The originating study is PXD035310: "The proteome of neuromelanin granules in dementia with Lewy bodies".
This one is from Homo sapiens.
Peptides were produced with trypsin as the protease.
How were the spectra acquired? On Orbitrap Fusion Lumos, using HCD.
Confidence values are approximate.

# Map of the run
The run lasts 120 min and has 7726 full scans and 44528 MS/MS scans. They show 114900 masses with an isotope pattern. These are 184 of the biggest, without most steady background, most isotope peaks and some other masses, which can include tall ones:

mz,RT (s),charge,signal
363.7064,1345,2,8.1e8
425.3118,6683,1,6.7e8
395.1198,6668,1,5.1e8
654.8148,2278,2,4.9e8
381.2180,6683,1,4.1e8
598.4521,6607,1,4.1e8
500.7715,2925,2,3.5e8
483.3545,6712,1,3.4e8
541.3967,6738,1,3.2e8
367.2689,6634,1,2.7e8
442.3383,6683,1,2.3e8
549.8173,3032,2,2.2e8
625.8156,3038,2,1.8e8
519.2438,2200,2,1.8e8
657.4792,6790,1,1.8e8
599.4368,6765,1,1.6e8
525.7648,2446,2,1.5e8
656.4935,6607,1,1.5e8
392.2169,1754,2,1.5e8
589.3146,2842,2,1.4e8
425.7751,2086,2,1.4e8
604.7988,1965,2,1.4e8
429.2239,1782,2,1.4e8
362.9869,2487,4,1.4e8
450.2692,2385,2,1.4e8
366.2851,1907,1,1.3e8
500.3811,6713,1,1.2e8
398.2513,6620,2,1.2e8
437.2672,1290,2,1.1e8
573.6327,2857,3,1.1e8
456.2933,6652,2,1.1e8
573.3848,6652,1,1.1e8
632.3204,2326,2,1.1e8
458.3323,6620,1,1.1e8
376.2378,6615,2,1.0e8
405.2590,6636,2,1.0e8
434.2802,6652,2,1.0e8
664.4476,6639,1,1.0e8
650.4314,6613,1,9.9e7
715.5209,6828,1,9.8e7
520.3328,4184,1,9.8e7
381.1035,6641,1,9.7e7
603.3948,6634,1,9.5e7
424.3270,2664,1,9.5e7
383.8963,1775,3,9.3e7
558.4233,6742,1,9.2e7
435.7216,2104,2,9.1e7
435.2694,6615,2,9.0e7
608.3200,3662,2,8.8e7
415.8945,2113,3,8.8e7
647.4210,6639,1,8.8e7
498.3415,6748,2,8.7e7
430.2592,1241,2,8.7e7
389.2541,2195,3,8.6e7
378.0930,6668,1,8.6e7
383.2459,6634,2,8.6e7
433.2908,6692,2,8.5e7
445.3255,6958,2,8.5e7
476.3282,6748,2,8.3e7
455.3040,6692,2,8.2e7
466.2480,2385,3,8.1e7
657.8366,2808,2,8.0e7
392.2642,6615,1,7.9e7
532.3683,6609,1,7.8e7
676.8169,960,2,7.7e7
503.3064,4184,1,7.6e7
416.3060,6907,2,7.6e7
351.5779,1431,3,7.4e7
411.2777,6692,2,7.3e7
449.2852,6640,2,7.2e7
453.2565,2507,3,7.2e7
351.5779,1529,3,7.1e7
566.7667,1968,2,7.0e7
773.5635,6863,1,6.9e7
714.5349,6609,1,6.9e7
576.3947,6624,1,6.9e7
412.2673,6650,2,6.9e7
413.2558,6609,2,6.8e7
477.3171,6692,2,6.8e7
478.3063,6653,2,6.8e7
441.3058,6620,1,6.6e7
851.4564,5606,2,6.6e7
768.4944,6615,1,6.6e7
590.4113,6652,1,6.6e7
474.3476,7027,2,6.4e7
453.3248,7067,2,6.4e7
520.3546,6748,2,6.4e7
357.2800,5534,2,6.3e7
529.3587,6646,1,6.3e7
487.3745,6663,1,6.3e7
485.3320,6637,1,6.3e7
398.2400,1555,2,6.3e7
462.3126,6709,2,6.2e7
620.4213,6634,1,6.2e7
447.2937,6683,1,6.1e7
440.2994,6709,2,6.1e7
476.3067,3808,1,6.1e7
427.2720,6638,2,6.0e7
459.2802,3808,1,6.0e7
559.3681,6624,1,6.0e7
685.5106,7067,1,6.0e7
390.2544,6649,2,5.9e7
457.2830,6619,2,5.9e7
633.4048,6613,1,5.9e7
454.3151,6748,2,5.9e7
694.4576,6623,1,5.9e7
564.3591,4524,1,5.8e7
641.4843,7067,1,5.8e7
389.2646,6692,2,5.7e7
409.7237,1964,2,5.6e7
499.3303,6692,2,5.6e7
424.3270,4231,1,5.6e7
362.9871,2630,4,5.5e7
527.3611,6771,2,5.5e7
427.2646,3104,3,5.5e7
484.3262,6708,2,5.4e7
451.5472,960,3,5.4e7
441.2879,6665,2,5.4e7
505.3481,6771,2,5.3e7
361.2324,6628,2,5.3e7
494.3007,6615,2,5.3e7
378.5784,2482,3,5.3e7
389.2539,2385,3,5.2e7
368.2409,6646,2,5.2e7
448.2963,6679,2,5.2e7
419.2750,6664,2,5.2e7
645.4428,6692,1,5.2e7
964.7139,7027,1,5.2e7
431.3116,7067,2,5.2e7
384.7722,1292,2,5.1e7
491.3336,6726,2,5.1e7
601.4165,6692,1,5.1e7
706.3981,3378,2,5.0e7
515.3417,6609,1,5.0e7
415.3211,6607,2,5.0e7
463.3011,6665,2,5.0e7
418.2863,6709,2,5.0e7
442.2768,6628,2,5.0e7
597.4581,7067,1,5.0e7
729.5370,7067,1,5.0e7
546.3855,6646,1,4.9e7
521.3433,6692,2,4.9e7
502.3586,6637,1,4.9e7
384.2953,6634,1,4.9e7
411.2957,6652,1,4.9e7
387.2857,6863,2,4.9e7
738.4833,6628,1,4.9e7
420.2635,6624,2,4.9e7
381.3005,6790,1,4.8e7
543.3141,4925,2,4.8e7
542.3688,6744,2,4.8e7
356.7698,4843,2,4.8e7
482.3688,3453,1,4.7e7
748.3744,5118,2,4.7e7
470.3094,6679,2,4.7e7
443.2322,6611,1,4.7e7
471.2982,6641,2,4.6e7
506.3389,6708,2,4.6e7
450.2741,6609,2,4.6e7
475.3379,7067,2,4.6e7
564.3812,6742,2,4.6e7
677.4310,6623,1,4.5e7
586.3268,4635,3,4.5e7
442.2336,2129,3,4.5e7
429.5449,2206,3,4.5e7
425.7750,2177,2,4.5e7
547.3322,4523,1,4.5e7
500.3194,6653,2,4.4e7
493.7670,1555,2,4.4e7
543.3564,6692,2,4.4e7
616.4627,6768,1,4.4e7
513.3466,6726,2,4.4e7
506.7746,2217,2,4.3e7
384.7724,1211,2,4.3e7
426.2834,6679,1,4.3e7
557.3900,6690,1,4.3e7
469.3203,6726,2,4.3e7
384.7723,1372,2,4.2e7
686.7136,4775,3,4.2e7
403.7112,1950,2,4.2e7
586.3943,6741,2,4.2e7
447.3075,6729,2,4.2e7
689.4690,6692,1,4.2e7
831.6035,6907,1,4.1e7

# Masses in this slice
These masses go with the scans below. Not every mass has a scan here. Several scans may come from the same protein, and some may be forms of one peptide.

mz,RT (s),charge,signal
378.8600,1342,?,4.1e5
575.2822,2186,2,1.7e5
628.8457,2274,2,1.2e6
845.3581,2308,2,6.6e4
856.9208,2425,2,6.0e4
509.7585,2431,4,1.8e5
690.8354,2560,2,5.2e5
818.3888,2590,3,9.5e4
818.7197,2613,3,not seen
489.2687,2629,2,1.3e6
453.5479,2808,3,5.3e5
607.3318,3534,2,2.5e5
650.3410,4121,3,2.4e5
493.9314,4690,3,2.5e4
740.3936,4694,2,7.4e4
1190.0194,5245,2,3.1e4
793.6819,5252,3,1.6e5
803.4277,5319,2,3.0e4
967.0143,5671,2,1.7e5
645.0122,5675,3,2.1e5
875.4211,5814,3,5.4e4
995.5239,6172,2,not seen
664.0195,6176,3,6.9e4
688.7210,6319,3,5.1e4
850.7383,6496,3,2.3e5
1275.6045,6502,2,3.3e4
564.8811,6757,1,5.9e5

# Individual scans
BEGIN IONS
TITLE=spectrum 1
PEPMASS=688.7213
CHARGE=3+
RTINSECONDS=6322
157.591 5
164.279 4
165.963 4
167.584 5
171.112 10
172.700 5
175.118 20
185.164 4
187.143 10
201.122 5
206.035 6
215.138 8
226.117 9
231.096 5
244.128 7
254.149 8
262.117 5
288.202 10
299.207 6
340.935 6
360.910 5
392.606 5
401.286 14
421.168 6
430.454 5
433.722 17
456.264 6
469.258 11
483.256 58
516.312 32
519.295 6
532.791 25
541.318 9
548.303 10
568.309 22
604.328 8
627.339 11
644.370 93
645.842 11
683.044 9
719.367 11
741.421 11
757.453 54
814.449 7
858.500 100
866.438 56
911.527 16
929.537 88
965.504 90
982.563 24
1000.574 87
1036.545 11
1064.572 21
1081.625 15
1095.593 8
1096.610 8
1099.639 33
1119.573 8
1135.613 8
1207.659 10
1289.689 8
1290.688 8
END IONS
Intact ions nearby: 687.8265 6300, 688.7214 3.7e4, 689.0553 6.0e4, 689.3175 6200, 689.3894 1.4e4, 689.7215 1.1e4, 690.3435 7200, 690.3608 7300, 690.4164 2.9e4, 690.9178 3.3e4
Fragment matches:
| m/z | ion |
|---|---|
| 175.118 | y1 |
| 288.202 | y2 |
| 401.286 | y3 |
| 516.312 | y4 |
| 644.370 | y5 |
| 757.453 | y6 |
| 858.500 | y7 |
| 929.537 | y8 |
| 1000.574 | y9 |
| 1099.639 | y10 |
| 171.112 | b1 |
| 299.207 | b2 |
| 719.367 | b5 |
| 866.438 | b6 |
| 433.722 | b6^2+ |
| 965.504 | b7 |
| 483.256 | b7^2+ |
| 1064.572 | b8 |
| 532.791 | b8^2+ |
| 1135.613 | b9 |
| 568.309 | b9^2+ |
| 627.339 | y5-NH3 |
| 911.527 | y8-H2O |
| 456.264 | y8-H2O^2+ |
| 982.563 | y9-H2O |
| 1081.625 | y10-H2O |
| 541.318 | y10-H2O^2+ |
| 1289.689 | b11-H2O |
| 645.842 | b11-NH3^2+ |
| 683.044 | parent-NH3^3+ |
| 187.143 | int TL-CO |
| 215.138 | int TL |
| 226.117 | int AAT-H2O |
| 244.128 | int AAT |
| 421.168 | int QEY |
| 1290.688 | b11-H2O isotope |
Best hit: (cam)-LKQEYFVVAATLQDIIR (confidence 0.65); LK(cam)QEYFVVAATLQDIIR (confidence 0.15); something else (confidence 0.20)
The site of the modification is ambiguous.
Source protein: Glycogen phosphorylase, brain form (PYGB, P11216) (or a close relative), if the peptide is right

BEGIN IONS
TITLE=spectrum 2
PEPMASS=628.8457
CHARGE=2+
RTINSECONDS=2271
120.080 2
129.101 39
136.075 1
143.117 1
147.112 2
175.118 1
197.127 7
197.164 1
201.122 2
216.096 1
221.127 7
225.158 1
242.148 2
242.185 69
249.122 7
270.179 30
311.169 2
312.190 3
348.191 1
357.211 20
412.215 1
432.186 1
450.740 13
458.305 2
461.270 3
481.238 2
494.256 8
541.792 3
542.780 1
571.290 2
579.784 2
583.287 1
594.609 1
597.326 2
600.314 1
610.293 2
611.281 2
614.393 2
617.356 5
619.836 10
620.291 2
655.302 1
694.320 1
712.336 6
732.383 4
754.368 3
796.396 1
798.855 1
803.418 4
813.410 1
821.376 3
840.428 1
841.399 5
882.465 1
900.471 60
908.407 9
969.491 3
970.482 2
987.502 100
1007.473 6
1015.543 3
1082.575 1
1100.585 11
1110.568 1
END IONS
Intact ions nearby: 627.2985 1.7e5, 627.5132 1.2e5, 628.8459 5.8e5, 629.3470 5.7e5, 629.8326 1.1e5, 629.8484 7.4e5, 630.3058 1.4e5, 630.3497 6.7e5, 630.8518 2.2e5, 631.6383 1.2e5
Fragment matches: none
Best hit: not identified

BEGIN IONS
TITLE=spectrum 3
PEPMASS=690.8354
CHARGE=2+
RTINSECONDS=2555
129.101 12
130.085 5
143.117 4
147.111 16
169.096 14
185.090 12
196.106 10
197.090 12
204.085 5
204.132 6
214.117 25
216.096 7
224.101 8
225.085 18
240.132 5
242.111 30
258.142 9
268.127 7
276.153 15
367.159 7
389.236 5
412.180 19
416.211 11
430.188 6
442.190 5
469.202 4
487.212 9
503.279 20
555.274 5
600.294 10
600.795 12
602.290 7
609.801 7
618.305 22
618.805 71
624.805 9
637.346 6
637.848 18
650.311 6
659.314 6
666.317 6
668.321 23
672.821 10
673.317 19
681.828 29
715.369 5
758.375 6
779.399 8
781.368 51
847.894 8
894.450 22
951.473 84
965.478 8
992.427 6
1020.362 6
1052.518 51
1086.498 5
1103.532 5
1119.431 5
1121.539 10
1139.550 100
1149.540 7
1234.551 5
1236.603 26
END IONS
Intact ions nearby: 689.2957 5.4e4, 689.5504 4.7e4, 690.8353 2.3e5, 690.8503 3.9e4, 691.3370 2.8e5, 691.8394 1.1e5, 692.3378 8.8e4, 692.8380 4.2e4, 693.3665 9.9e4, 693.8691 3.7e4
Fragment matches:
| m/z | ion |
|---|---|
| 147.111 | y1 |
| 276.153 | y2 |
| 389.236 | y3 |
| 503.279 | y4 |
| 618.305 | y5 |
| 781.368 | y6 |
| 894.450 | y7 |
| 951.473 | y8 |
| 1052.518 | y9 |
| 1139.550 | y10 |
| 1236.603 | y11 |
| 618.805 | y11^2+ |
| 242.111 | b2 |
| 430.188 | b4 |
| 487.212 | b5 |
| 600.294 | b6 |
| 992.427 | b9 |
| 1234.551 | b11 |
| 129.101 | y1-H2O |
| 130.085 | y1-NH3 |
| 258.142 | y2-H2O |
| 1121.539 | y10-H2O |
| 609.801 | y11-H2O^2+ |
| 224.101 | b2-H2O |
| 412.180 | b4-H2O |
| 469.202 | b5-H2O |
| 214.117 | a2 |
| 681.828 | parent-H2O^2+ |
| 185.090 | int PS |
Best hit: (cam)-SPSTGLYDNLEK (confidence 0.85); something else (confidence 0.15)
Source protein: NAD-dependent protein deacetylase sirtuin-2 (SIRT2, Q8IXJ6)

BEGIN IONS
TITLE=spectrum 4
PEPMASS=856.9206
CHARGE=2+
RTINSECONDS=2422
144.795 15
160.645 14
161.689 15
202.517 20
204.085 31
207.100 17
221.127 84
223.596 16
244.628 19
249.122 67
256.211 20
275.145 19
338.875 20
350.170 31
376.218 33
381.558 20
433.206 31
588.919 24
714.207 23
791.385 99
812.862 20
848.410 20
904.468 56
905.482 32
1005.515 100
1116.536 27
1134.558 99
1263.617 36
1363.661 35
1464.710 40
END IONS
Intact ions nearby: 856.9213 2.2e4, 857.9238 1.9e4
Fragment matches:
| m/z | ion |
|---|---|
| 376.218 | y3 |
| 791.385 | y7 |
| 904.468 | y8 |
| 1005.515 | y9 |
| 1134.558 | y10 |
| 1363.661 | y12 |
| 1464.710 | y13 |
| 249.122 | b2 |
| 350.170 | b3 |
| 433.206 | b4-H2O |
| 221.127 | a2 |
| 848.410 | parent-NH3^2+ |
Best hit: TFTTQETITNAETAK(cam) (confidence 0.15); TFTTQETITNAE(cam)TAK (confidence 0.10); something else (confidence 0.75)
The site of the modification is ambiguous.
Source protein: Glucose-6-phosphate isomerase (GPI, P06744), if the peptide is right

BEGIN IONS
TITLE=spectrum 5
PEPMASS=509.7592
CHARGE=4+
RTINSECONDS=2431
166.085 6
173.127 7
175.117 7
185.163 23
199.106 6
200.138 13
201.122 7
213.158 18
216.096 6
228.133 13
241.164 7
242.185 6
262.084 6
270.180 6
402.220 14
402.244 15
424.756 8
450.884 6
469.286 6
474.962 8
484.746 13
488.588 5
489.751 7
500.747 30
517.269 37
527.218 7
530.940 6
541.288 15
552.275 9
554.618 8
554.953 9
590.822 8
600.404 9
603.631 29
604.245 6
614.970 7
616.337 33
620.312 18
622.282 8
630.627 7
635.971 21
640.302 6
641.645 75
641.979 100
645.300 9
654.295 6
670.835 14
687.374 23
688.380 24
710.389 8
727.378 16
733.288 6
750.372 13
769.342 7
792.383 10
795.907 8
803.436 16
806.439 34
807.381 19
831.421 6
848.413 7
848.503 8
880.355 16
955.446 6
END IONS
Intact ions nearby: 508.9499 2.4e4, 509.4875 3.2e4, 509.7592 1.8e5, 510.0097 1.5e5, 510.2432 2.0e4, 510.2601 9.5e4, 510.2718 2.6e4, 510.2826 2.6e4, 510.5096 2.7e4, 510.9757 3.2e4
Fragment matches:
| m/z | ion |
|---|---|
| 175.117 | y1 |
| 402.244 | y4 |
| 517.269 | y5 |
| 616.337 | y6 |
| 687.374 | y7 |
| 484.746 | y10^2+ |
| 541.288 | y11^2+ |
| 590.822 | y12^2+ |
| 670.835 | y13^2+ |
| 727.378 | y14^2+ |
| 795.907 | y15^2+ |
| 530.940 | y15^3+ |
| 831.421 | y16^2+ |
| 554.618 | y16^3+ |
| 603.631 | y17^3+ |
| 641.645 | y18^3+ |
| 228.133 | b2 |
| 955.446 | b8 |
| 200.138 | a2 |
| 270.180 | int VIG |
| 554.953 | y16^3+ isotope |
| 641.979 | y18^3+ isotope |
Best hit: INM(ox)AHLC(cam)VIGSHAVN(deam)GVAR (confidence 0.98)
Source protein: Glycogen phosphorylase, brain form (PYGB, P11216)

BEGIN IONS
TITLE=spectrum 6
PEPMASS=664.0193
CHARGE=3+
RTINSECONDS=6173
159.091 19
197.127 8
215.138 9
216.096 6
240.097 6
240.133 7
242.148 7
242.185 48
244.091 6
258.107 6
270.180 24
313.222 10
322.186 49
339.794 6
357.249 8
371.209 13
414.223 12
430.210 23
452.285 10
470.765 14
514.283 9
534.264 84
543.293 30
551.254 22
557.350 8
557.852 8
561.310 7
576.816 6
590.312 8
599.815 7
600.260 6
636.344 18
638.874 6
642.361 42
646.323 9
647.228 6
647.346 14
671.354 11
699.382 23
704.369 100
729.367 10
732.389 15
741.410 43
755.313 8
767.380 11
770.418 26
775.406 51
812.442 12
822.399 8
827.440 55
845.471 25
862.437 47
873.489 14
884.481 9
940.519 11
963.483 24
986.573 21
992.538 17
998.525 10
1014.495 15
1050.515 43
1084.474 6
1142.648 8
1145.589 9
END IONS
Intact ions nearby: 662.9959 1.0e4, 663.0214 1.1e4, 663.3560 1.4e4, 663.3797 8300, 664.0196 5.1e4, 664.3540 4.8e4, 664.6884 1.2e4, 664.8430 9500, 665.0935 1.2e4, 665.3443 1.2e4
Fragment matches:
| m/z | ion |
|---|---|
| 322.186 | y2 |
| 534.264 | y4 |
| 647.346 | y5 |
| 704.369 | y6 |
| 775.406 | y7 |
| 862.437 | y8 |
| 963.483 | y9 |
| 1050.515 | y10 |
| 270.180 | b2 |
| 430.210 | b3 |
| 543.293 | b4 |
| 642.361 | b5 |
| 699.382 | b6 |
| 770.418 | b7 |
| 827.440 | b8 |
| 940.519 | b9 |
| 1145.589 | y11-H2O |
| 242.185 | a2 |
| 216.096 | int SAG |
| 242.148 | int AGI |
Best hit: (cam)-VIC(cam)LVGAGISTSAGIPDFR (confidence 0.70); something else (confidence 0.30)
Source protein: NAD-dependent protein deacetylase sirtuin-2 (SIRT2, Q8IXJ6), if the peptide is right

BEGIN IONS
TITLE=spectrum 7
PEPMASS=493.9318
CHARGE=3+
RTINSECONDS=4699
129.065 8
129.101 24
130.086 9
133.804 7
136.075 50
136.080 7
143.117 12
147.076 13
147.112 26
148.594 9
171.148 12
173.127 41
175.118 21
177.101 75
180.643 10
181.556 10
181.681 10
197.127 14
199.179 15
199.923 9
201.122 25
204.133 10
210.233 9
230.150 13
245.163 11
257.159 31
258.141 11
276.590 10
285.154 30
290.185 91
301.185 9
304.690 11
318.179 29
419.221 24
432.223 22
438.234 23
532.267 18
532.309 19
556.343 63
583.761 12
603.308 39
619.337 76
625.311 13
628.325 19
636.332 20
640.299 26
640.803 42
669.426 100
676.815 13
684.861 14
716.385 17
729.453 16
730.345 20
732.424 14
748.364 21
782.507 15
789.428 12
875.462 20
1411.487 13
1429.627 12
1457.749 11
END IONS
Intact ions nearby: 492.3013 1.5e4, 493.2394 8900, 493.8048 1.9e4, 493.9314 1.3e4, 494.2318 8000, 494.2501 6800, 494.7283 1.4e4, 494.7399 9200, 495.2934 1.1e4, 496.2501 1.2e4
Fragment matches:
| m/z | ion |
|---|---|
| 147.112 | y1 |
| 419.221 | y4 |
| 532.309 | y5 |
| 619.337 | y6 |
| 732.424 | y7 |
| 285.154 | b2 |
| 432.223 | b3 |
| 748.364 | b6 |
| 129.101 | y1-H2O |
| 130.086 | y1-NH3 |
| 258.141 | y2-NH3 |
| 730.345 | b6-H2O |
| 257.159 | a2 |
Best hit: (cam)-NLFSQTLSLGSQK (confidence 0.70); something else (confidence 0.30)
Source protein: NAD-dependent protein deacetylase sirtuin-2 (SIRT2, Q8IXJ6), if the peptide is right

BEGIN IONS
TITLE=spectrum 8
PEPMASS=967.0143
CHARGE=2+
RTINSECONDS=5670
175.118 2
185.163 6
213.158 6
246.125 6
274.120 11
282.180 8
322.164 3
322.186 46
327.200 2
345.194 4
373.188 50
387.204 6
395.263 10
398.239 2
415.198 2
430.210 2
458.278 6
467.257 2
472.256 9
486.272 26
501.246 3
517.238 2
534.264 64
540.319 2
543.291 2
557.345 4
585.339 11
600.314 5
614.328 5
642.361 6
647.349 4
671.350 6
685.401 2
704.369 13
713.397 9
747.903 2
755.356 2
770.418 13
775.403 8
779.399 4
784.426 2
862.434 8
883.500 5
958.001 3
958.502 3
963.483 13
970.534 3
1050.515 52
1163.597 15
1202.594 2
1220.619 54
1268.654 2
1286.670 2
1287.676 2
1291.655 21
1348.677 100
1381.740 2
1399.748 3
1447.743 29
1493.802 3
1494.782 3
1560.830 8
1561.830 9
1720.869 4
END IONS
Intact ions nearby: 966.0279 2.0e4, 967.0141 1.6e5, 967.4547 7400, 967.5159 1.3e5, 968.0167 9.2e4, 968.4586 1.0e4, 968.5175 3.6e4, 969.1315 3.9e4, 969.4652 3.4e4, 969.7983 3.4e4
Fragment matches:
| m/z | ion |
|---|---|
| 175.118 | y1 |
| 322.186 | y2 |
| 534.264 | y4 |
| 647.349 | y5 |
| 704.369 | y6 |
| 775.403 | y7 |
| 862.434 | y8 |
| 963.483 | y9 |
| 1050.515 | y10 |
| 1163.597 | y11 |
| 1220.619 | y12 |
| 1291.655 | y13 |
| 1348.677 | y14 |
| 1447.743 | y15 |
| 1560.830 | y16 |
| 1720.869 | y17 |
| 213.158 | b2 |
| 373.188 | b3 |
| 486.272 | b4 |
| 585.339 | b5 |
| 642.361 | b6 |
| 713.397 | b7 |
| 770.418 | b8 |
| 883.500 | b9 |
| 970.534 | b10 |
| 1286.670 | b14 |
| 1399.748 | b15 |
| 517.238 | y4-NH3 |
| 1268.654 | b14-H2O |
| 1381.740 | b15-H2O |
| 185.163 | a2 |
| 345.194 | a3 |
| 458.278 | a4 |
| 557.345 | a5 |
| 685.401 | a7 |
| 958.001 | parent-H2O^2+ |
| 958.502 | parent-NH3^2+ |
| 246.125 | int IC(cam)-CO |
| 274.120 | int IC(cam) |
| 387.204 | int IC(cam)L |
| 430.210 | int C(cam)LVG |
| 1287.676 | b14 isotope |
| 1561.830 | y16 isotope |
Best hit: VIC(cam)LVGAGISTSAGIPDFR (confidence 0.99)
Source protein: NAD-dependent protein deacetylase sirtuin-2 (SIRT2, Q8IXJ6)

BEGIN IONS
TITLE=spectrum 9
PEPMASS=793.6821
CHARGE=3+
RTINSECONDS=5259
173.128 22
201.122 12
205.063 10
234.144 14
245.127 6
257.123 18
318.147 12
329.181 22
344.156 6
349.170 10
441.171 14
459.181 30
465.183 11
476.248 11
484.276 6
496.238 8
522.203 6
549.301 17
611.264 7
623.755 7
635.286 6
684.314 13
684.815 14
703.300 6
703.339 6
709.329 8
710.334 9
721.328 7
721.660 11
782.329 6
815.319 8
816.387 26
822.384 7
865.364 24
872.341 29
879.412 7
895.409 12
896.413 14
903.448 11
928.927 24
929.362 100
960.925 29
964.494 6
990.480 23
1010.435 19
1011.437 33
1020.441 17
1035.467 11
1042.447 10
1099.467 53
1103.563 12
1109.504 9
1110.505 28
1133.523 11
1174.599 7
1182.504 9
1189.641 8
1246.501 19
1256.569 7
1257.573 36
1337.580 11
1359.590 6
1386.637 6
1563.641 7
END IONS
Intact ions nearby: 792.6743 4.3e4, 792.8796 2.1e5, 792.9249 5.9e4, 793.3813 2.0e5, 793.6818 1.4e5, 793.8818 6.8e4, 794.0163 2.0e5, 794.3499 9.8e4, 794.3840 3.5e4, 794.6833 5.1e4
Fragment matches:
| m/z | ion |
|---|---|
| 234.144 | y2 |
| 349.170 | y3 |
| 496.238 | y4 |
| 611.264 | y5 |
| 815.319 | y7 |
| 872.341 | y8 |
| 929.362 | y9 |
| 465.183 | y9^2+ |
| 1042.447 | y10 |
| 1099.467 | y11 |
| 1563.641 | y15 |
| 782.329 | y15^2+ |
| 960.925 | y18^2+ |
| 257.123 | b3 |
| 344.156 | b4 |
| 459.181 | b5 |
| 703.300 | b7 |
| 816.387 | b8 |
| 1337.580 | b13 |
| 865.364 | y9-CH4SO |
| 1035.467 | y11-CH4SO |
| 928.927 | y18-CH4SO^2+ |
| 441.171 | b5-H2O |
| 205.063 | int GM(ox) |
| 245.127 | int PF |
Best hit: AGQSDPFLGM(diox)IMGLGGGM(ox)DFDSK (confidence 0.60); AGQSDPFLGMIM(diox)GLGGGM(ox)DFDSK (confidence 0.30)
The site of the modification is ambiguous.
Source protein: NAD-dependent protein deacetylase sirtuin-2 (SIRT2, Q8IXJ6)

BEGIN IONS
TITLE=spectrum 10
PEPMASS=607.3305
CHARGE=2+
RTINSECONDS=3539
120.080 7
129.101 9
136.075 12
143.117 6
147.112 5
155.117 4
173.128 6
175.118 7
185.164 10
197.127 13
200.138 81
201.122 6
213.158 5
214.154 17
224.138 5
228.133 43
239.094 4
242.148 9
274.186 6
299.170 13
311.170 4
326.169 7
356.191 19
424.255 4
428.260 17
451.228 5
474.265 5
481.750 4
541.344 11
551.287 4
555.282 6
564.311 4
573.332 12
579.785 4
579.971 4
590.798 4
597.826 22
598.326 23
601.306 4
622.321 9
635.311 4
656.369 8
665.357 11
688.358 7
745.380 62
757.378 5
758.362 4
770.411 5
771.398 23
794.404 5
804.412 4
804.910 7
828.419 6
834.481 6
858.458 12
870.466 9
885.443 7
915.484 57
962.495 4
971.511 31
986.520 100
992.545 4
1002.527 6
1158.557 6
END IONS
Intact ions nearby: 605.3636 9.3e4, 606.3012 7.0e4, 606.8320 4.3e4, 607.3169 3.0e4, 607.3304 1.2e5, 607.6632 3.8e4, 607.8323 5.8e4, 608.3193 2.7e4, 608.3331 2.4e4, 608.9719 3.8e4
Fragment matches:
| m/z | ion |
|---|---|
| 175.118 | y1 |
| 274.186 | y2 |
| 474.265 | y4 |
| 573.332 | y5 |
| 688.358 | y6 |
| 745.380 | y7 |
| 858.458 | y8 |
| 915.484 | y9 |
| 986.520 | y10 |
| 228.133 | b2 |
| 299.170 | b3 |
| 356.191 | b4 |
| 200.138 | a2 |
| 598.326 | parent-H2O^2+ |
| 242.148 | int LAG |
Best hit: (cam)-GLAGLGDVAEVR (confidence 0.70); something else (confidence 0.30)
Source protein: Glycogen phosphorylase, brain form (PYGB, P11216), if the peptide is right

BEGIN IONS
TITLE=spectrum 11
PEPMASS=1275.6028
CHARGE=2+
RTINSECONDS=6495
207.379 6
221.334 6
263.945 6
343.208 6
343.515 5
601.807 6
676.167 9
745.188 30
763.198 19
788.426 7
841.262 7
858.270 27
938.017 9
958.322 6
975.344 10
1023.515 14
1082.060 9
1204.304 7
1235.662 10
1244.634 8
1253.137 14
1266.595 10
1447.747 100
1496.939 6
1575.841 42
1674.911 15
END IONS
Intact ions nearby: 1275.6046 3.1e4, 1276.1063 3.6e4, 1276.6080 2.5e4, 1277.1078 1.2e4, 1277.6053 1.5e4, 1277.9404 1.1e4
Fragment matches:
| m/z | ion |
|---|---|
| 343.208 | y3 |
| 1023.515 | y9 |
| 1235.662 | y11 |
| 1447.747 | y13 |
| 1575.841 | y14 |
| 788.426 | y14^2+ |
| 1674.911 | y15 |
| 938.017 | y17^2+ |
| 676.167 | b5 |
| 763.198 | b6 |
| 975.344 | b8 |
| 745.188 | b6-H2O |
| 858.270 | b7-H2O |
| 958.322 | b8-NH3 |
| 1266.595 | parent-H2O^2+ |
Best hit: C(cam)EDC(cam)Q(-nh3)SLVKPDIVFFGESLPAR (confidence 0.25); something else (confidence 0.75)
Source protein: NAD-dependent protein deacetylase sirtuin-2 (SIRT2, Q8IXJ6), if the peptide is right

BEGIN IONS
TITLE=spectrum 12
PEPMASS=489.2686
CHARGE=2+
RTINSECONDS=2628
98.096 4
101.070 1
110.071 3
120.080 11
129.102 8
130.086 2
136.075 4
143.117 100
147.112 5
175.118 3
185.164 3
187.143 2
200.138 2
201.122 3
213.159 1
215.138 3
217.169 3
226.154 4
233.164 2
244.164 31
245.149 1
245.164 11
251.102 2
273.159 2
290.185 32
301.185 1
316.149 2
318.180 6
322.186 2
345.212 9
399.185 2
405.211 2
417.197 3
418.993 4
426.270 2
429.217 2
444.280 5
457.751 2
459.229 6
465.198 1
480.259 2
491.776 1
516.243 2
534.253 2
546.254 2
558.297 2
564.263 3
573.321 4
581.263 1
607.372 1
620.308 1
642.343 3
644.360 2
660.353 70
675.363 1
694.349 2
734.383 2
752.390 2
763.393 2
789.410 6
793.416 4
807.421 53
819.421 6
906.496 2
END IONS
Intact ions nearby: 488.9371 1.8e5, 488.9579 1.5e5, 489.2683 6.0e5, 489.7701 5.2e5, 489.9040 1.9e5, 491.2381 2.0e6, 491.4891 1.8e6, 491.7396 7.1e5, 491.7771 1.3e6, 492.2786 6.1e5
Fragment matches:
| m/z | ion |
|---|---|
| 147.112 | y1 |
| 244.164 | y2 |
| 345.212 | y3 |
| 444.280 | y4 |
| 573.321 | y5 |
| 660.353 | y6 |
| 807.421 | y7 |
| 318.180 | b2 |
| 405.211 | b3 |
| 534.253 | b4 |
| 129.102 | y1-H2O |
| 130.086 | y1-NH3 |
| 226.154 | y2-H2O |
| 426.270 | y4-H2O |
| 642.343 | y6-H2O |
| 789.410 | y7-H2O |
| 516.243 | b4-H2O |
| 143.117 | a1 |
| 290.185 | a2 |
| 480.259 | parent-H2O^2+ |
| 201.122 | int VT |
| 316.149 | int SEV |
| 417.197 | int SEVT |
| 120.080 | F immonium |
Best hit: (cam)-IFSEVTPK (confidence 0.85); something else (confidence 0.15)
Source protein: NAD-dependent protein deacetylase sirtuin-2 (SIRT2, Q8IXJ6)

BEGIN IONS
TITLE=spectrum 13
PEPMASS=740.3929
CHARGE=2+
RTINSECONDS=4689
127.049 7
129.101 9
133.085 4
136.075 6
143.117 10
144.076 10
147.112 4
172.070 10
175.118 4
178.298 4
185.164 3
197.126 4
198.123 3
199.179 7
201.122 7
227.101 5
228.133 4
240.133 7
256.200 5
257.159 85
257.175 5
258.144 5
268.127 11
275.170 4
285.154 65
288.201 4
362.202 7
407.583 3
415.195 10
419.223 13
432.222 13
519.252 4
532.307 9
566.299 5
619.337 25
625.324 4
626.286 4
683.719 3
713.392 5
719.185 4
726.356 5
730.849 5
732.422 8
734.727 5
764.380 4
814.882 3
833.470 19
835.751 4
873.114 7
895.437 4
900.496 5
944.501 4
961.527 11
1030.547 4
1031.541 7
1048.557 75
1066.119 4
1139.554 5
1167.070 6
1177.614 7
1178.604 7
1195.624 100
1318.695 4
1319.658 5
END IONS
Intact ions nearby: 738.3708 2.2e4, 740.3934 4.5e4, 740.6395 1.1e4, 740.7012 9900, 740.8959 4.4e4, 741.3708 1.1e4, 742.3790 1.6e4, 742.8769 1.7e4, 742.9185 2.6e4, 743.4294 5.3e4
Fragment matches:
| m/z | ion |
|---|---|
| 147.112 | y1 |
| 275.170 | y2 |
| 362.202 | y3 |
| 419.223 | y4 |
| 532.307 | y5 |
| 619.337 | y6 |
| 732.422 | y7 |
| 833.470 | y8 |
| 961.527 | y9 |
| 1048.557 | y10 |
| 1195.624 | y11 |
| 172.070 | b1 |
| 285.154 | b2 |
| 432.222 | b3 |
| 519.252 | b4 |
| 129.101 | y1-H2O |
| 258.144 | y2-NH3 |
| 944.501 | y9-NH3 |
| 1030.547 | y10-H2O |
| 1031.541 | y10-NH3 |
| 1177.614 | y11-H2O |
| 1178.604 | y11-NH3 |
| 268.127 | b2-NH3 |
| 415.195 | b3-NH3 |
| 144.076 | a1 |
| 257.159 | a2 |
| 201.122 | int LS |
Best hit: (cam)-NLFSQTLSLGSQK (confidence 0.75); something else (confidence 0.25)
Source protein: NAD-dependent protein deacetylase sirtuin-2 (SIRT2, Q8IXJ6), if the peptide is right

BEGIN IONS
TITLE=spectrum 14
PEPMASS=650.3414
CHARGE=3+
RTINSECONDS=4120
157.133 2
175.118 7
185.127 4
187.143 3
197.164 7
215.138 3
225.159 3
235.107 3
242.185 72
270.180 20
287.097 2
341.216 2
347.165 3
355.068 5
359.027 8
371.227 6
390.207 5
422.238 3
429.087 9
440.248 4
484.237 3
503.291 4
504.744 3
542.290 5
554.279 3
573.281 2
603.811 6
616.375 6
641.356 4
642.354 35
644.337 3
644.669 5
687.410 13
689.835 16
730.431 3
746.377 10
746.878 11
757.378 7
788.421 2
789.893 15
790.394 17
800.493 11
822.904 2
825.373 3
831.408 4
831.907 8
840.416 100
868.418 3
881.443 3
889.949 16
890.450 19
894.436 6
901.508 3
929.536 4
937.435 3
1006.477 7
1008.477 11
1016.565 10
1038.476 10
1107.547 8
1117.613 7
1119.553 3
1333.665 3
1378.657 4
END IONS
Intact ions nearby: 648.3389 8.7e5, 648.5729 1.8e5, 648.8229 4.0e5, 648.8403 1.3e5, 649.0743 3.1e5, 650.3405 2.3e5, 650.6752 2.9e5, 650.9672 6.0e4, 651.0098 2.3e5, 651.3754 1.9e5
Fragment matches:
| m/z | ion |
|---|---|
| 175.118 | y1 |
| 347.165 | y3 |
| 642.354 | y6 |
| 757.378 | y7 |
| 894.436 | y8 |
| 1008.477 | y9 |
| 504.744 | y9^2+ |
| 1107.547 | y10 |
| 554.279 | y10^2+ |
| 603.811 | y11^2+ |
| 1378.657 | y13 |
| 689.835 | y13^2+ |
| 746.377 | y14^2+ |
| 789.893 | y15^2+ |
| 840.416 | y16^2+ |
| 889.949 | y17^2+ |
| 270.180 | b2 |
| 371.227 | b3 |
| 831.408 | y16-H2O^2+ |
| 831.907 | y16-NH3^2+ |
| 881.443 | y17-NH3^2+ |
| 440.248 | b4-H2O |
| 242.185 | a2 |
| 644.337 | parent-H2O^3+ |
| 644.669 | parent-H2O^3+ isotope |
| 746.878 | y14^2+ isotope |
| 790.394 | y15^2+ isotope |
| 890.450 | y17^2+ isotope |
Best hit: (cam)-LVTSIGDVVNHDPVVGDR (confidence 0.80); something else (confidence 0.20)
Source protein: Glycogen phosphorylase, brain form (PYGB, P11216), if the peptide is right

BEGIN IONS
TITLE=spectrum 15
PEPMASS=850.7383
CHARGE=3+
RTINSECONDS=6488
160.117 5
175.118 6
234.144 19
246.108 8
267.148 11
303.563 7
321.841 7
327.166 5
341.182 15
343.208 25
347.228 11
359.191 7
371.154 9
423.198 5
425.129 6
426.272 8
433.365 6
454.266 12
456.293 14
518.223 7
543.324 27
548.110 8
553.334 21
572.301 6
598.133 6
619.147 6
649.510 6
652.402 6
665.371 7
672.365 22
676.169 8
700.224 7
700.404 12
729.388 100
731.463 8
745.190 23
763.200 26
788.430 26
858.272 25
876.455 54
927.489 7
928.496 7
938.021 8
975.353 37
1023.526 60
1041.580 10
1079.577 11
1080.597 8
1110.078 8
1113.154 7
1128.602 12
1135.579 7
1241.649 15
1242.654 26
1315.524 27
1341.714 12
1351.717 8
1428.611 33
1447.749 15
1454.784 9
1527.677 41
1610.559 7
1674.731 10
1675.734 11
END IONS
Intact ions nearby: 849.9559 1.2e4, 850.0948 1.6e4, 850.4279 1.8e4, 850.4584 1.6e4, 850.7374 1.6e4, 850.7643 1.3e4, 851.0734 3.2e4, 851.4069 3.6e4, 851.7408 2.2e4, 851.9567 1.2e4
Fragment matches:
| m/z | ion |
|---|---|
| 175.118 | y1 |
| 343.208 | y3 |
| 456.293 | y4 |
| 543.324 | y5 |
| 672.365 | y6 |
| 729.388 | y7 |
| 876.455 | y8 |
| 1023.526 | y9 |
| 1447.749 | y13 |
| 788.430 | y14^2+ |
| 938.021 | y17^2+ |
| 548.110 | b4 |
| 676.169 | b5 |
| 763.200 | b6 |
| 975.353 | b8 |
| 1315.524 | b11 |
| 1428.611 | b12 |
| 1527.677 | b13 |
| 745.190 | b6-H2O |
| 858.272 | b7-H2O |
| 341.182 | int KPD |
| 454.266 | int KPDI |
Best hit: C(pyrocam)EDC(cam)QSLVKPDIVFFGESLPAR (confidence 0.70); something else (confidence 0.30)
Source protein: NAD-dependent protein deacetylase sirtuin-2 (SIRT2, Q8IXJ6), if the peptide is right

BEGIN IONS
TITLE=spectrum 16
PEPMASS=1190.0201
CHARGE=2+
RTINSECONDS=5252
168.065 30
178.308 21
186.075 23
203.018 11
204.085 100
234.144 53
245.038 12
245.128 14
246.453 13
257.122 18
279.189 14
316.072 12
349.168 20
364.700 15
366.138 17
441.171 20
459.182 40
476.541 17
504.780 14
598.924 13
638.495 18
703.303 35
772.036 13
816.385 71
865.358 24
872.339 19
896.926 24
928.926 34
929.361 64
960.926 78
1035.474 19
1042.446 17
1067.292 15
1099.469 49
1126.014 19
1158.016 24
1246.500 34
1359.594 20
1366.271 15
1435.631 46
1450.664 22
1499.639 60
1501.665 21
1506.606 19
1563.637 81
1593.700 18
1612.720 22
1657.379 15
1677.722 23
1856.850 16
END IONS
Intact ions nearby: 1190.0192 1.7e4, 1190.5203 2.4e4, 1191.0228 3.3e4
Fragment matches:
| m/z | ion |
|---|---|
| 234.144 | y2 |
| 349.168 | y3 |
| 872.339 | y8 |
| 929.361 | y9 |
| 1042.446 | y10 |
| 1099.469 | y11 |
| 1506.606 | y14 |
| 1563.637 | y15 |
| 960.926 | y18^2+ |
| 257.122 | b3 |
| 459.182 | b5 |
| 703.303 | b7 |
| 816.385 | b8 |
| 1450.664 | b14 |
| 865.358 | y9-CH4SO |
| 1035.474 | y11-CH4SO |
| 1499.639 | y15-CH4SO |
| 1612.720 | y16-CH4SO |
| 1856.850 | y18-CH4SO |
| 928.926 | y18-CH4SO^2+ |
| 441.171 | b5-H2O |
| 1158.016 | parent-CH4SO^2+ |
| 245.128 | int PF |
Best hit: AGQSDPFLGMIM(diox)GLGGGM(ox)DFDSK (confidence 0.60); AGQSDPFLGM(diox)IMGLGGGM(ox)DFDSK (confidence 0.25)
The site of the modification is ambiguous.
Source protein: NAD-dependent protein deacetylase sirtuin-2 (SIRT2, Q8IXJ6)

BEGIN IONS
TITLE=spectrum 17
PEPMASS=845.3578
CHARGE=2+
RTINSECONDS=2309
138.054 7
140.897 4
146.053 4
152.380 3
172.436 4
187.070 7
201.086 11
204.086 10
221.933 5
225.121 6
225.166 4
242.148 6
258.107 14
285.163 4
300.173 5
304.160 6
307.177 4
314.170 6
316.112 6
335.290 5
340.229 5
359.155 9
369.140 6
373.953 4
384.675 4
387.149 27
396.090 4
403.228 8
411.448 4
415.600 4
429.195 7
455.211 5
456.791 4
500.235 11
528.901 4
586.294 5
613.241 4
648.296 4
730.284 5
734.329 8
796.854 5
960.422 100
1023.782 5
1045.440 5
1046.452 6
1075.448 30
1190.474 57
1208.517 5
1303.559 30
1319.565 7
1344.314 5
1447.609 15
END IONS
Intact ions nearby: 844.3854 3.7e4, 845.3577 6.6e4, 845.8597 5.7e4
Fragment matches:
| m/z | ion |
|---|---|
| 304.160 | y2 |
| 403.228 | y3 |
| 734.329 | y6 |
| 960.422 | y8 |
| 1075.448 | y9 |
| 1190.474 | y10 |
| 1303.559 | y11 |
| 187.070 | b2 |
| 258.107 | b3 |
| 387.149 | b4 |
| 500.235 | b5 |
| 730.284 | b7 |
| 369.140 | b4-H2O |
| 359.155 | a4 |
| 201.086 | int AE |
| 314.170 | int AEL |
| 316.112 | int DAE |
| 429.195 | int DAEL |
Best hit: ADAELDDPESEDVER (confidence 0.99)
Source protein: Voltage-dependent calcium channel subunit alpha-2/delta-2 (CACNA2D2, Q9NY47)

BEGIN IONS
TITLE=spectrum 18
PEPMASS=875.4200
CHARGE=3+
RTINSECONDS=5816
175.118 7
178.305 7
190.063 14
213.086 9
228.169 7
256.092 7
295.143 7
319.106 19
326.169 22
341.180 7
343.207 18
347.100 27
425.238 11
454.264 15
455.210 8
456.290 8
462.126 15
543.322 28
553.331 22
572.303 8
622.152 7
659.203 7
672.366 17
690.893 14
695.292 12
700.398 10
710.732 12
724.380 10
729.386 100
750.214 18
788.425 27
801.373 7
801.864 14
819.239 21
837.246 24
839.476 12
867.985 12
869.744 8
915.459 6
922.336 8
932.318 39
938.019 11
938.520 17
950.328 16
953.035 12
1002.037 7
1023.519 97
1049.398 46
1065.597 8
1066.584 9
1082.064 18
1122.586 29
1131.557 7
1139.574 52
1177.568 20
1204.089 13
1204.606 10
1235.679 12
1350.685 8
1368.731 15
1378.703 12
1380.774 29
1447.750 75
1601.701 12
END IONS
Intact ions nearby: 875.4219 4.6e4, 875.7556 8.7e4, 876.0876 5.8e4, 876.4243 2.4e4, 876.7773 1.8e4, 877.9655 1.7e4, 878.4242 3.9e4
Fragment matches:
| m/z | ion |
|---|---|
| 175.118 | y1 |
| 343.207 | y3 |
| 456.290 | y4 |
| 543.322 | y5 |
| 672.366 | y6 |
| 729.386 | y7 |
| 1023.519 | y9 |
| 1122.586 | y10 |
| 1235.679 | y11 |
| 1447.750 | y13 |
| 724.380 | y13^2+ |
| 788.425 | y14^2+ |
| 938.019 | y17^2+ |
| 1002.037 | y18^2+ |
| 1082.064 | y19^2+ |
| 1139.574 | y20^2+ |
| 1204.089 | y21^2+ |
| 347.100 | b2 |
| 462.126 | b3 |
| 622.152 | b4 |
| 750.214 | b5 |
| 837.246 | b6 |
| 950.328 | b7 |
| 1049.398 | b8 |
| 695.292 | b11^2+ |
| 819.239 | b6-H2O |
| 932.318 | b7-H2O |
| 190.063 | a1 |
| 319.106 | a2 |
| 922.336 | a7 |
| 869.744 | parent-NH3^3+ |
| 213.086 | int PD |
| 228.169 | int VK |
| 295.143 | int FF |
| 326.169 | int PDI |
| 341.180 | int KPD |
| 425.238 | int PDIV |
| 454.264 | int KPDI |
| 572.303 | int PDIVF |
| 938.520 | y17^2+ isotope |
Best hit: (cam)-C(cam)EDC(cam)QSLVKPDIVFFGESLPAR (confidence 0.90)
Source protein: NAD-dependent protein deacetylase sirtuin-2 (SIRT2, Q8IXJ6)

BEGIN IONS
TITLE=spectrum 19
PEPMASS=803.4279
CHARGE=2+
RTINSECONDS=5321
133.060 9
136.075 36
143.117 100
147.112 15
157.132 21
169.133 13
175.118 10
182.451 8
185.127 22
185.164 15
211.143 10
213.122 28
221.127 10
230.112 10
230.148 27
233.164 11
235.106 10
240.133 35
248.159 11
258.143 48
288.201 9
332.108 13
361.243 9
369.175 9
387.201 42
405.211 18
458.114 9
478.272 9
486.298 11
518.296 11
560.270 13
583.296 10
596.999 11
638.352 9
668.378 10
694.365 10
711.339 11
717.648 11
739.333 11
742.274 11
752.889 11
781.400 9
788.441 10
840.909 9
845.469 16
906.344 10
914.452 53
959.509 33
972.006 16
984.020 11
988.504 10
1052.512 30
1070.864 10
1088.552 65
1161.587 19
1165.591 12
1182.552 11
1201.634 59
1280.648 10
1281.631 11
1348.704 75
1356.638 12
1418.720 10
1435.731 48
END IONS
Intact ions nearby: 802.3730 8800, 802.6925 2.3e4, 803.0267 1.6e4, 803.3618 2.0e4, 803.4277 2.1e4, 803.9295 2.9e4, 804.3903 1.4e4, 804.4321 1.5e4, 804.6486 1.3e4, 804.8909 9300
Fragment matches:
| m/z | ion |
|---|---|
| 147.112 | y1 |
| 248.159 | y2 |
| 361.243 | y3 |
| 845.469 | y7 |
| 959.509 | y8 |
| 1088.552 | y9 |
| 1201.634 | y10 |
| 1348.704 | y11 |
| 1435.731 | y12 |
| 258.143 | b2 |
| 405.211 | b3 |
| 518.296 | b4 |
| 988.504 | b8 |
| 1418.720 | y12-NH3 |
| 240.133 | b2-H2O |
| 387.201 | b3-H2O |
| 143.117 | a1 |
| 230.148 | a2 |
| 235.106 | int SF |
Best hit: (cam)-ISFLENNLEQLTK (confidence 0.80); something else (confidence 0.20)
Source protein: Kinesin heavy chain isoform 5C (KIF5C, O60282) (or a close relative), if the peptide is right

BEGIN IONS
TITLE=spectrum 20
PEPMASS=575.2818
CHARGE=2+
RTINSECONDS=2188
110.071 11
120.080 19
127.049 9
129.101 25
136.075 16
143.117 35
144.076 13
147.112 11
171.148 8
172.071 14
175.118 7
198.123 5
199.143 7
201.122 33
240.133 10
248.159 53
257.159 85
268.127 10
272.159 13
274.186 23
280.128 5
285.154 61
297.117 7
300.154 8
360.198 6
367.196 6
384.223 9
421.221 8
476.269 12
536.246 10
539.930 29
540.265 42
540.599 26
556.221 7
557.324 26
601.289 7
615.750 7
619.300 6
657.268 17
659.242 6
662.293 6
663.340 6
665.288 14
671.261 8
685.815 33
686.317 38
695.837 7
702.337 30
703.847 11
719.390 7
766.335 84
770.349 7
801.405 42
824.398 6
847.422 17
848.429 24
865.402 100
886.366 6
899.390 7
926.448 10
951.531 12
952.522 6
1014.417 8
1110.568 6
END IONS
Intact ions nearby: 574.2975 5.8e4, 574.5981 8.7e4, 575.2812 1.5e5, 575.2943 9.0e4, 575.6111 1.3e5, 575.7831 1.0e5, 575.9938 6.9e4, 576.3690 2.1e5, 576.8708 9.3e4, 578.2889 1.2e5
Fragment matches:
| m/z | ion |
|---|---|
| 175.118 | y1 |
| 421.221 | y3 |
| 536.246 | y4 |
| 665.288 | y5 |
| 766.335 | y6 |
| 865.402 | y7 |
| 172.071 | b1 |
| 285.154 | b2 |
| 384.223 | b3 |
| 601.289 | y5-CH4SO |
| 702.337 | y6-CH4SO |
| 801.405 | y7-CH4SO |
| 268.127 | b2-NH3 |
| 367.196 | b3-NH3 |
| 144.076 | a1 |
| 257.159 | a2 |
Best hit: (cam)-NLVTEDVM(ox)R (confidence 0.80); something else (confidence 0.20)
Source protein: Glucose-6-phosphate isomerase (GPI, P06744), if the peptide is right

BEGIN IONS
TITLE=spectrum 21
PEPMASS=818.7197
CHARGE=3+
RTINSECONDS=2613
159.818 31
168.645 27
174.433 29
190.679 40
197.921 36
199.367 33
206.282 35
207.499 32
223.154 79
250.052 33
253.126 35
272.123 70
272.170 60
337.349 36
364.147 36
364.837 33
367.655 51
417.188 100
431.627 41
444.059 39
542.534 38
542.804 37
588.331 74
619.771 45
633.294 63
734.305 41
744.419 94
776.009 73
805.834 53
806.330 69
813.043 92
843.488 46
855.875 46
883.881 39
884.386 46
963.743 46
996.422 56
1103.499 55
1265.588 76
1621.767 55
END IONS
Fragment matches:
| m/z | ion |
|---|---|
| 588.331 | y5 |
| 744.419 | y7 |
| 843.488 | y8 |
| 734.305 | b6 |
| 367.655 | b6^2+ |
| 417.188 | b7^2+ |
| 996.422 | b8 |
| 619.771 | b10^2+ |
| 805.834 | b13^2+ |
| 883.881 | b15^2+ |
| 223.154 | a2 |
| 806.330 | b13^2+ isotope |
| 884.386 | b15^2+ isotope |
Best hit: HIDC(cam)AHVYQNENEVGVAIQEK isolated at M+1 (confidence 0.60); HIDC(cam)AHVYQNEN(deam)EVGVAIQEK (confidence 0.15); something else (confidence 0.25)
Deamidation and a 13C precursor both add about 1 Da.
Source protein: Aldo-keto reductase family 1 member B1 (AKR1B1, P15121), if the peptide is right

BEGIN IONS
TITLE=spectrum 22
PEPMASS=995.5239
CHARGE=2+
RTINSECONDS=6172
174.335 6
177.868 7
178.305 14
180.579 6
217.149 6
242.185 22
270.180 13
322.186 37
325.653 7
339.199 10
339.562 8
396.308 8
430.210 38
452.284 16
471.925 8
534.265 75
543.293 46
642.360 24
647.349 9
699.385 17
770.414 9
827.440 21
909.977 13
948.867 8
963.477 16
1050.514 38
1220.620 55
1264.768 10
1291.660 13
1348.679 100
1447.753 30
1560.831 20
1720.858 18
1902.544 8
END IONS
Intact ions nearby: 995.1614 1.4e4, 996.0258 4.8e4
Relative to scan 8, the neutral mass is about 57.02 Da heavier. The peaks in common include that scan's y9, y10, y12, y13, y14, y15, y16 and y17. Moved by the same mass: scan 8's b2 to 270.180, b3 to 430.210, b4 to 543.293, b5 to 642.360, b6 to 699.385.
Fragment matches:
| m/z | ion |
|---|---|
| 322.186 | y2 |
| 534.265 | y4 |
| 647.349 | y5 |
| 963.477 | y9 |
| 1050.514 | y10 |
| 1220.620 | y12 |
| 1291.660 | y13 |
| 1348.679 | y14 |
| 1447.753 | y15 |
| 1560.831 | y16 |
| 1720.858 | y17 |
| 270.180 | b2 |
| 430.210 | b3 |
| 543.293 | b4 |
| 642.360 | b5 |
| 699.385 | b6 |
| 770.414 | b7 |
| 827.440 | b8 |
| 242.185 | a2 |
| 339.199 | int AGIP |
Best hit: (cam)-VIC(cam)LVGAGISTSAGIPDFR (confidence 0.75); something else (confidence 0.25)
Source protein: NAD-dependent protein deacetylase sirtuin-2 (SIRT2, Q8IXJ6), if the peptide is right

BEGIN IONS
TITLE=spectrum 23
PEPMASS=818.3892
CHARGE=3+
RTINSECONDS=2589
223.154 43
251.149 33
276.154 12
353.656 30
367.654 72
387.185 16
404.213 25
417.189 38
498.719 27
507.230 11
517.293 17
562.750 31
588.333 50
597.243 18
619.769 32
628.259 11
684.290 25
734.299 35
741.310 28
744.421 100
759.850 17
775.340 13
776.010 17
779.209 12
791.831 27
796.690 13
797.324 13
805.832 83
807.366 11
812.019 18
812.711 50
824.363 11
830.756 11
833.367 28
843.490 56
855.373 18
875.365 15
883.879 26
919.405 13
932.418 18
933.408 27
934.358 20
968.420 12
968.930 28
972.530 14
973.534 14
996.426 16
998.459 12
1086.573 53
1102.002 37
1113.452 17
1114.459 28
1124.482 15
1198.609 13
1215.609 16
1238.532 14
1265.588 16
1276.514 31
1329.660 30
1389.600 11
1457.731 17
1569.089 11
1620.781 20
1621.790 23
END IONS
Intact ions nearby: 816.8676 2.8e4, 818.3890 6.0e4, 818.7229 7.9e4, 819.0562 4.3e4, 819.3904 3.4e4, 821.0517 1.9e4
Fragment matches:
| m/z | ion |
|---|---|
| 276.154 | y2 |
| 404.213 | y3 |
| 517.293 | y4 |
| 588.333 | y5 |
| 744.421 | y7 |
| 843.490 | y8 |
| 972.530 | y9 |
| 1086.573 | y10 |
| 1215.609 | y11 |
| 1329.660 | y12 |
| 1620.781 | y14 |
| 1102.002 | y19^2+ |
| 251.149 | b2 |
| 597.243 | b5 |
| 734.299 | b6 |
| 367.654 | b6^2+ |
| 833.367 | b7 |
| 417.189 | b7^2+ |
| 996.426 | b8 |
| 498.719 | b8^2+ |
| 1124.482 | b9 |
| 562.750 | b9^2+ |
| 1238.532 | b10 |
| 619.769 | b10^2+ |
| 684.290 | b11^2+ |
| 741.310 | b12^2+ |
| 805.832 | b13^2+ |
| 855.373 | b14^2+ |
| 883.879 | b15^2+ |
| 933.408 | b16^2+ |
| 968.930 | b17^2+ |
| 387.185 | y3-NH3 |
| 797.324 | b13-NH3^2+ |
| 875.365 | b15-NH3^2+ |
| 223.154 | a2 |
| 812.711 | parent-NH3^3+ |
| 973.534 | y9 isotope |
| 1621.790 | y14 isotope |
Best hit: HIDC(cam)AHVYQNENEVGVAIQEK (confidence 0.99)
Source protein: Aldo-keto reductase family 1 member B1 (AKR1B1, P15121)

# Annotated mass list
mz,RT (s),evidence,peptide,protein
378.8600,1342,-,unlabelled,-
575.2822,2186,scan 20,(cam)-NLVTEDVM(ox)R (uncertain),"GPI, if the peptide is right"
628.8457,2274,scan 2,unlabelled,-
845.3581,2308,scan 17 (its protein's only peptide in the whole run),ADAELDDPESEDVER,CACNA2D2 (rests on one peptide)
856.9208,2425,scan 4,TFTTQETITNAETAK(cam) (only a guess),"GPI, if the peptide is right"
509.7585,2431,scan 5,INM(ox)AHLC(cam)VIGSHAVN(deam)GVAR,PYGB
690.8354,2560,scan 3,(cam)-SPSTGLYDNLEK,SIRT2
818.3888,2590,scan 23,HIDC(cam)AHVYQNENEVGVAIQEK,AKR1B1
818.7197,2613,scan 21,HIDC(cam)AHVYQNENEVGVAIQEK isolated at M+1 (uncertain),"AKR1B1, if the peptide is right"
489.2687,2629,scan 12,(cam)-IFSEVTPK,SIRT2
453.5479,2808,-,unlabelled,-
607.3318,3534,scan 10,(cam)-GLAGLGDVAEVR (uncertain),"PYGB, if the peptide is right"
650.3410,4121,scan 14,(cam)-LVTSIGDVVNHDPVVGDR (uncertain),"PYGB, if the peptide is right"
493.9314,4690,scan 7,(cam)-NLFSQTLSLGSQK (uncertain),"SIRT2, if the peptide is right"
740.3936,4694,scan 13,(cam)-NLFSQTLSLGSQK (uncertain),"SIRT2, if the peptide is right"
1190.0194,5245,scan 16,AGQSDPFLGMIM(diox)GLGGGM(ox)DFDSK (site uncertain),SIRT2
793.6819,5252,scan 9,AGQSDPFLGM(diox)IMGLGGGM(ox)DFDSK (site uncertain),SIRT2
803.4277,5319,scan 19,(cam)-ISFLENNLEQLTK (uncertain),"KIF5C (or a close relative), if the peptide is right"
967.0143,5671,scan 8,VIC(cam)LVGAGISTSAGIPDFR,SIRT2
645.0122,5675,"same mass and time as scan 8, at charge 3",VIC(cam)LVGAGISTSAGIPDFR,SIRT2
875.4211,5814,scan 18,(cam)-C(cam)EDC(cam)QSLVKPDIVFFGESLPAR,SIRT2
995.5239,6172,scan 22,(cam)-VIC(cam)LVGAGISTSAGIPDFR (uncertain),"SIRT2, if the peptide is right"
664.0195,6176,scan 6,(cam)-VIC(cam)LVGAGISTSAGIPDFR (uncertain),"SIRT2, if the peptide is right"
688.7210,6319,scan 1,(cam)-LKQEYFVVAATLQDIIR (uncertain),"PYGB (or a close relative), if the peptide is right"
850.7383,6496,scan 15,C(pyrocam)EDC(cam)QSLVKPDIVFFGESLPAR (uncertain),"SIRT2, if the peptide is right"
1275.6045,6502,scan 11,C(cam)EDC(cam)Q(-nh3)SLVKPDIVFFGESLPAR (only a guess),"SIRT2, if the peptide is right"
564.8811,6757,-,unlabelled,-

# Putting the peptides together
- Scans 3, 8, 9, 12, 16 and 18: 5 peptides of NAD-dependent protein deacetylase sirtuin-2 (SIRT2, Q8IXJ6). These scans cover residues 79-109, 213-242 and 290-312 of its 389 residues. Scans 6, 7, 11, 13, 15 and 22 may belong here too.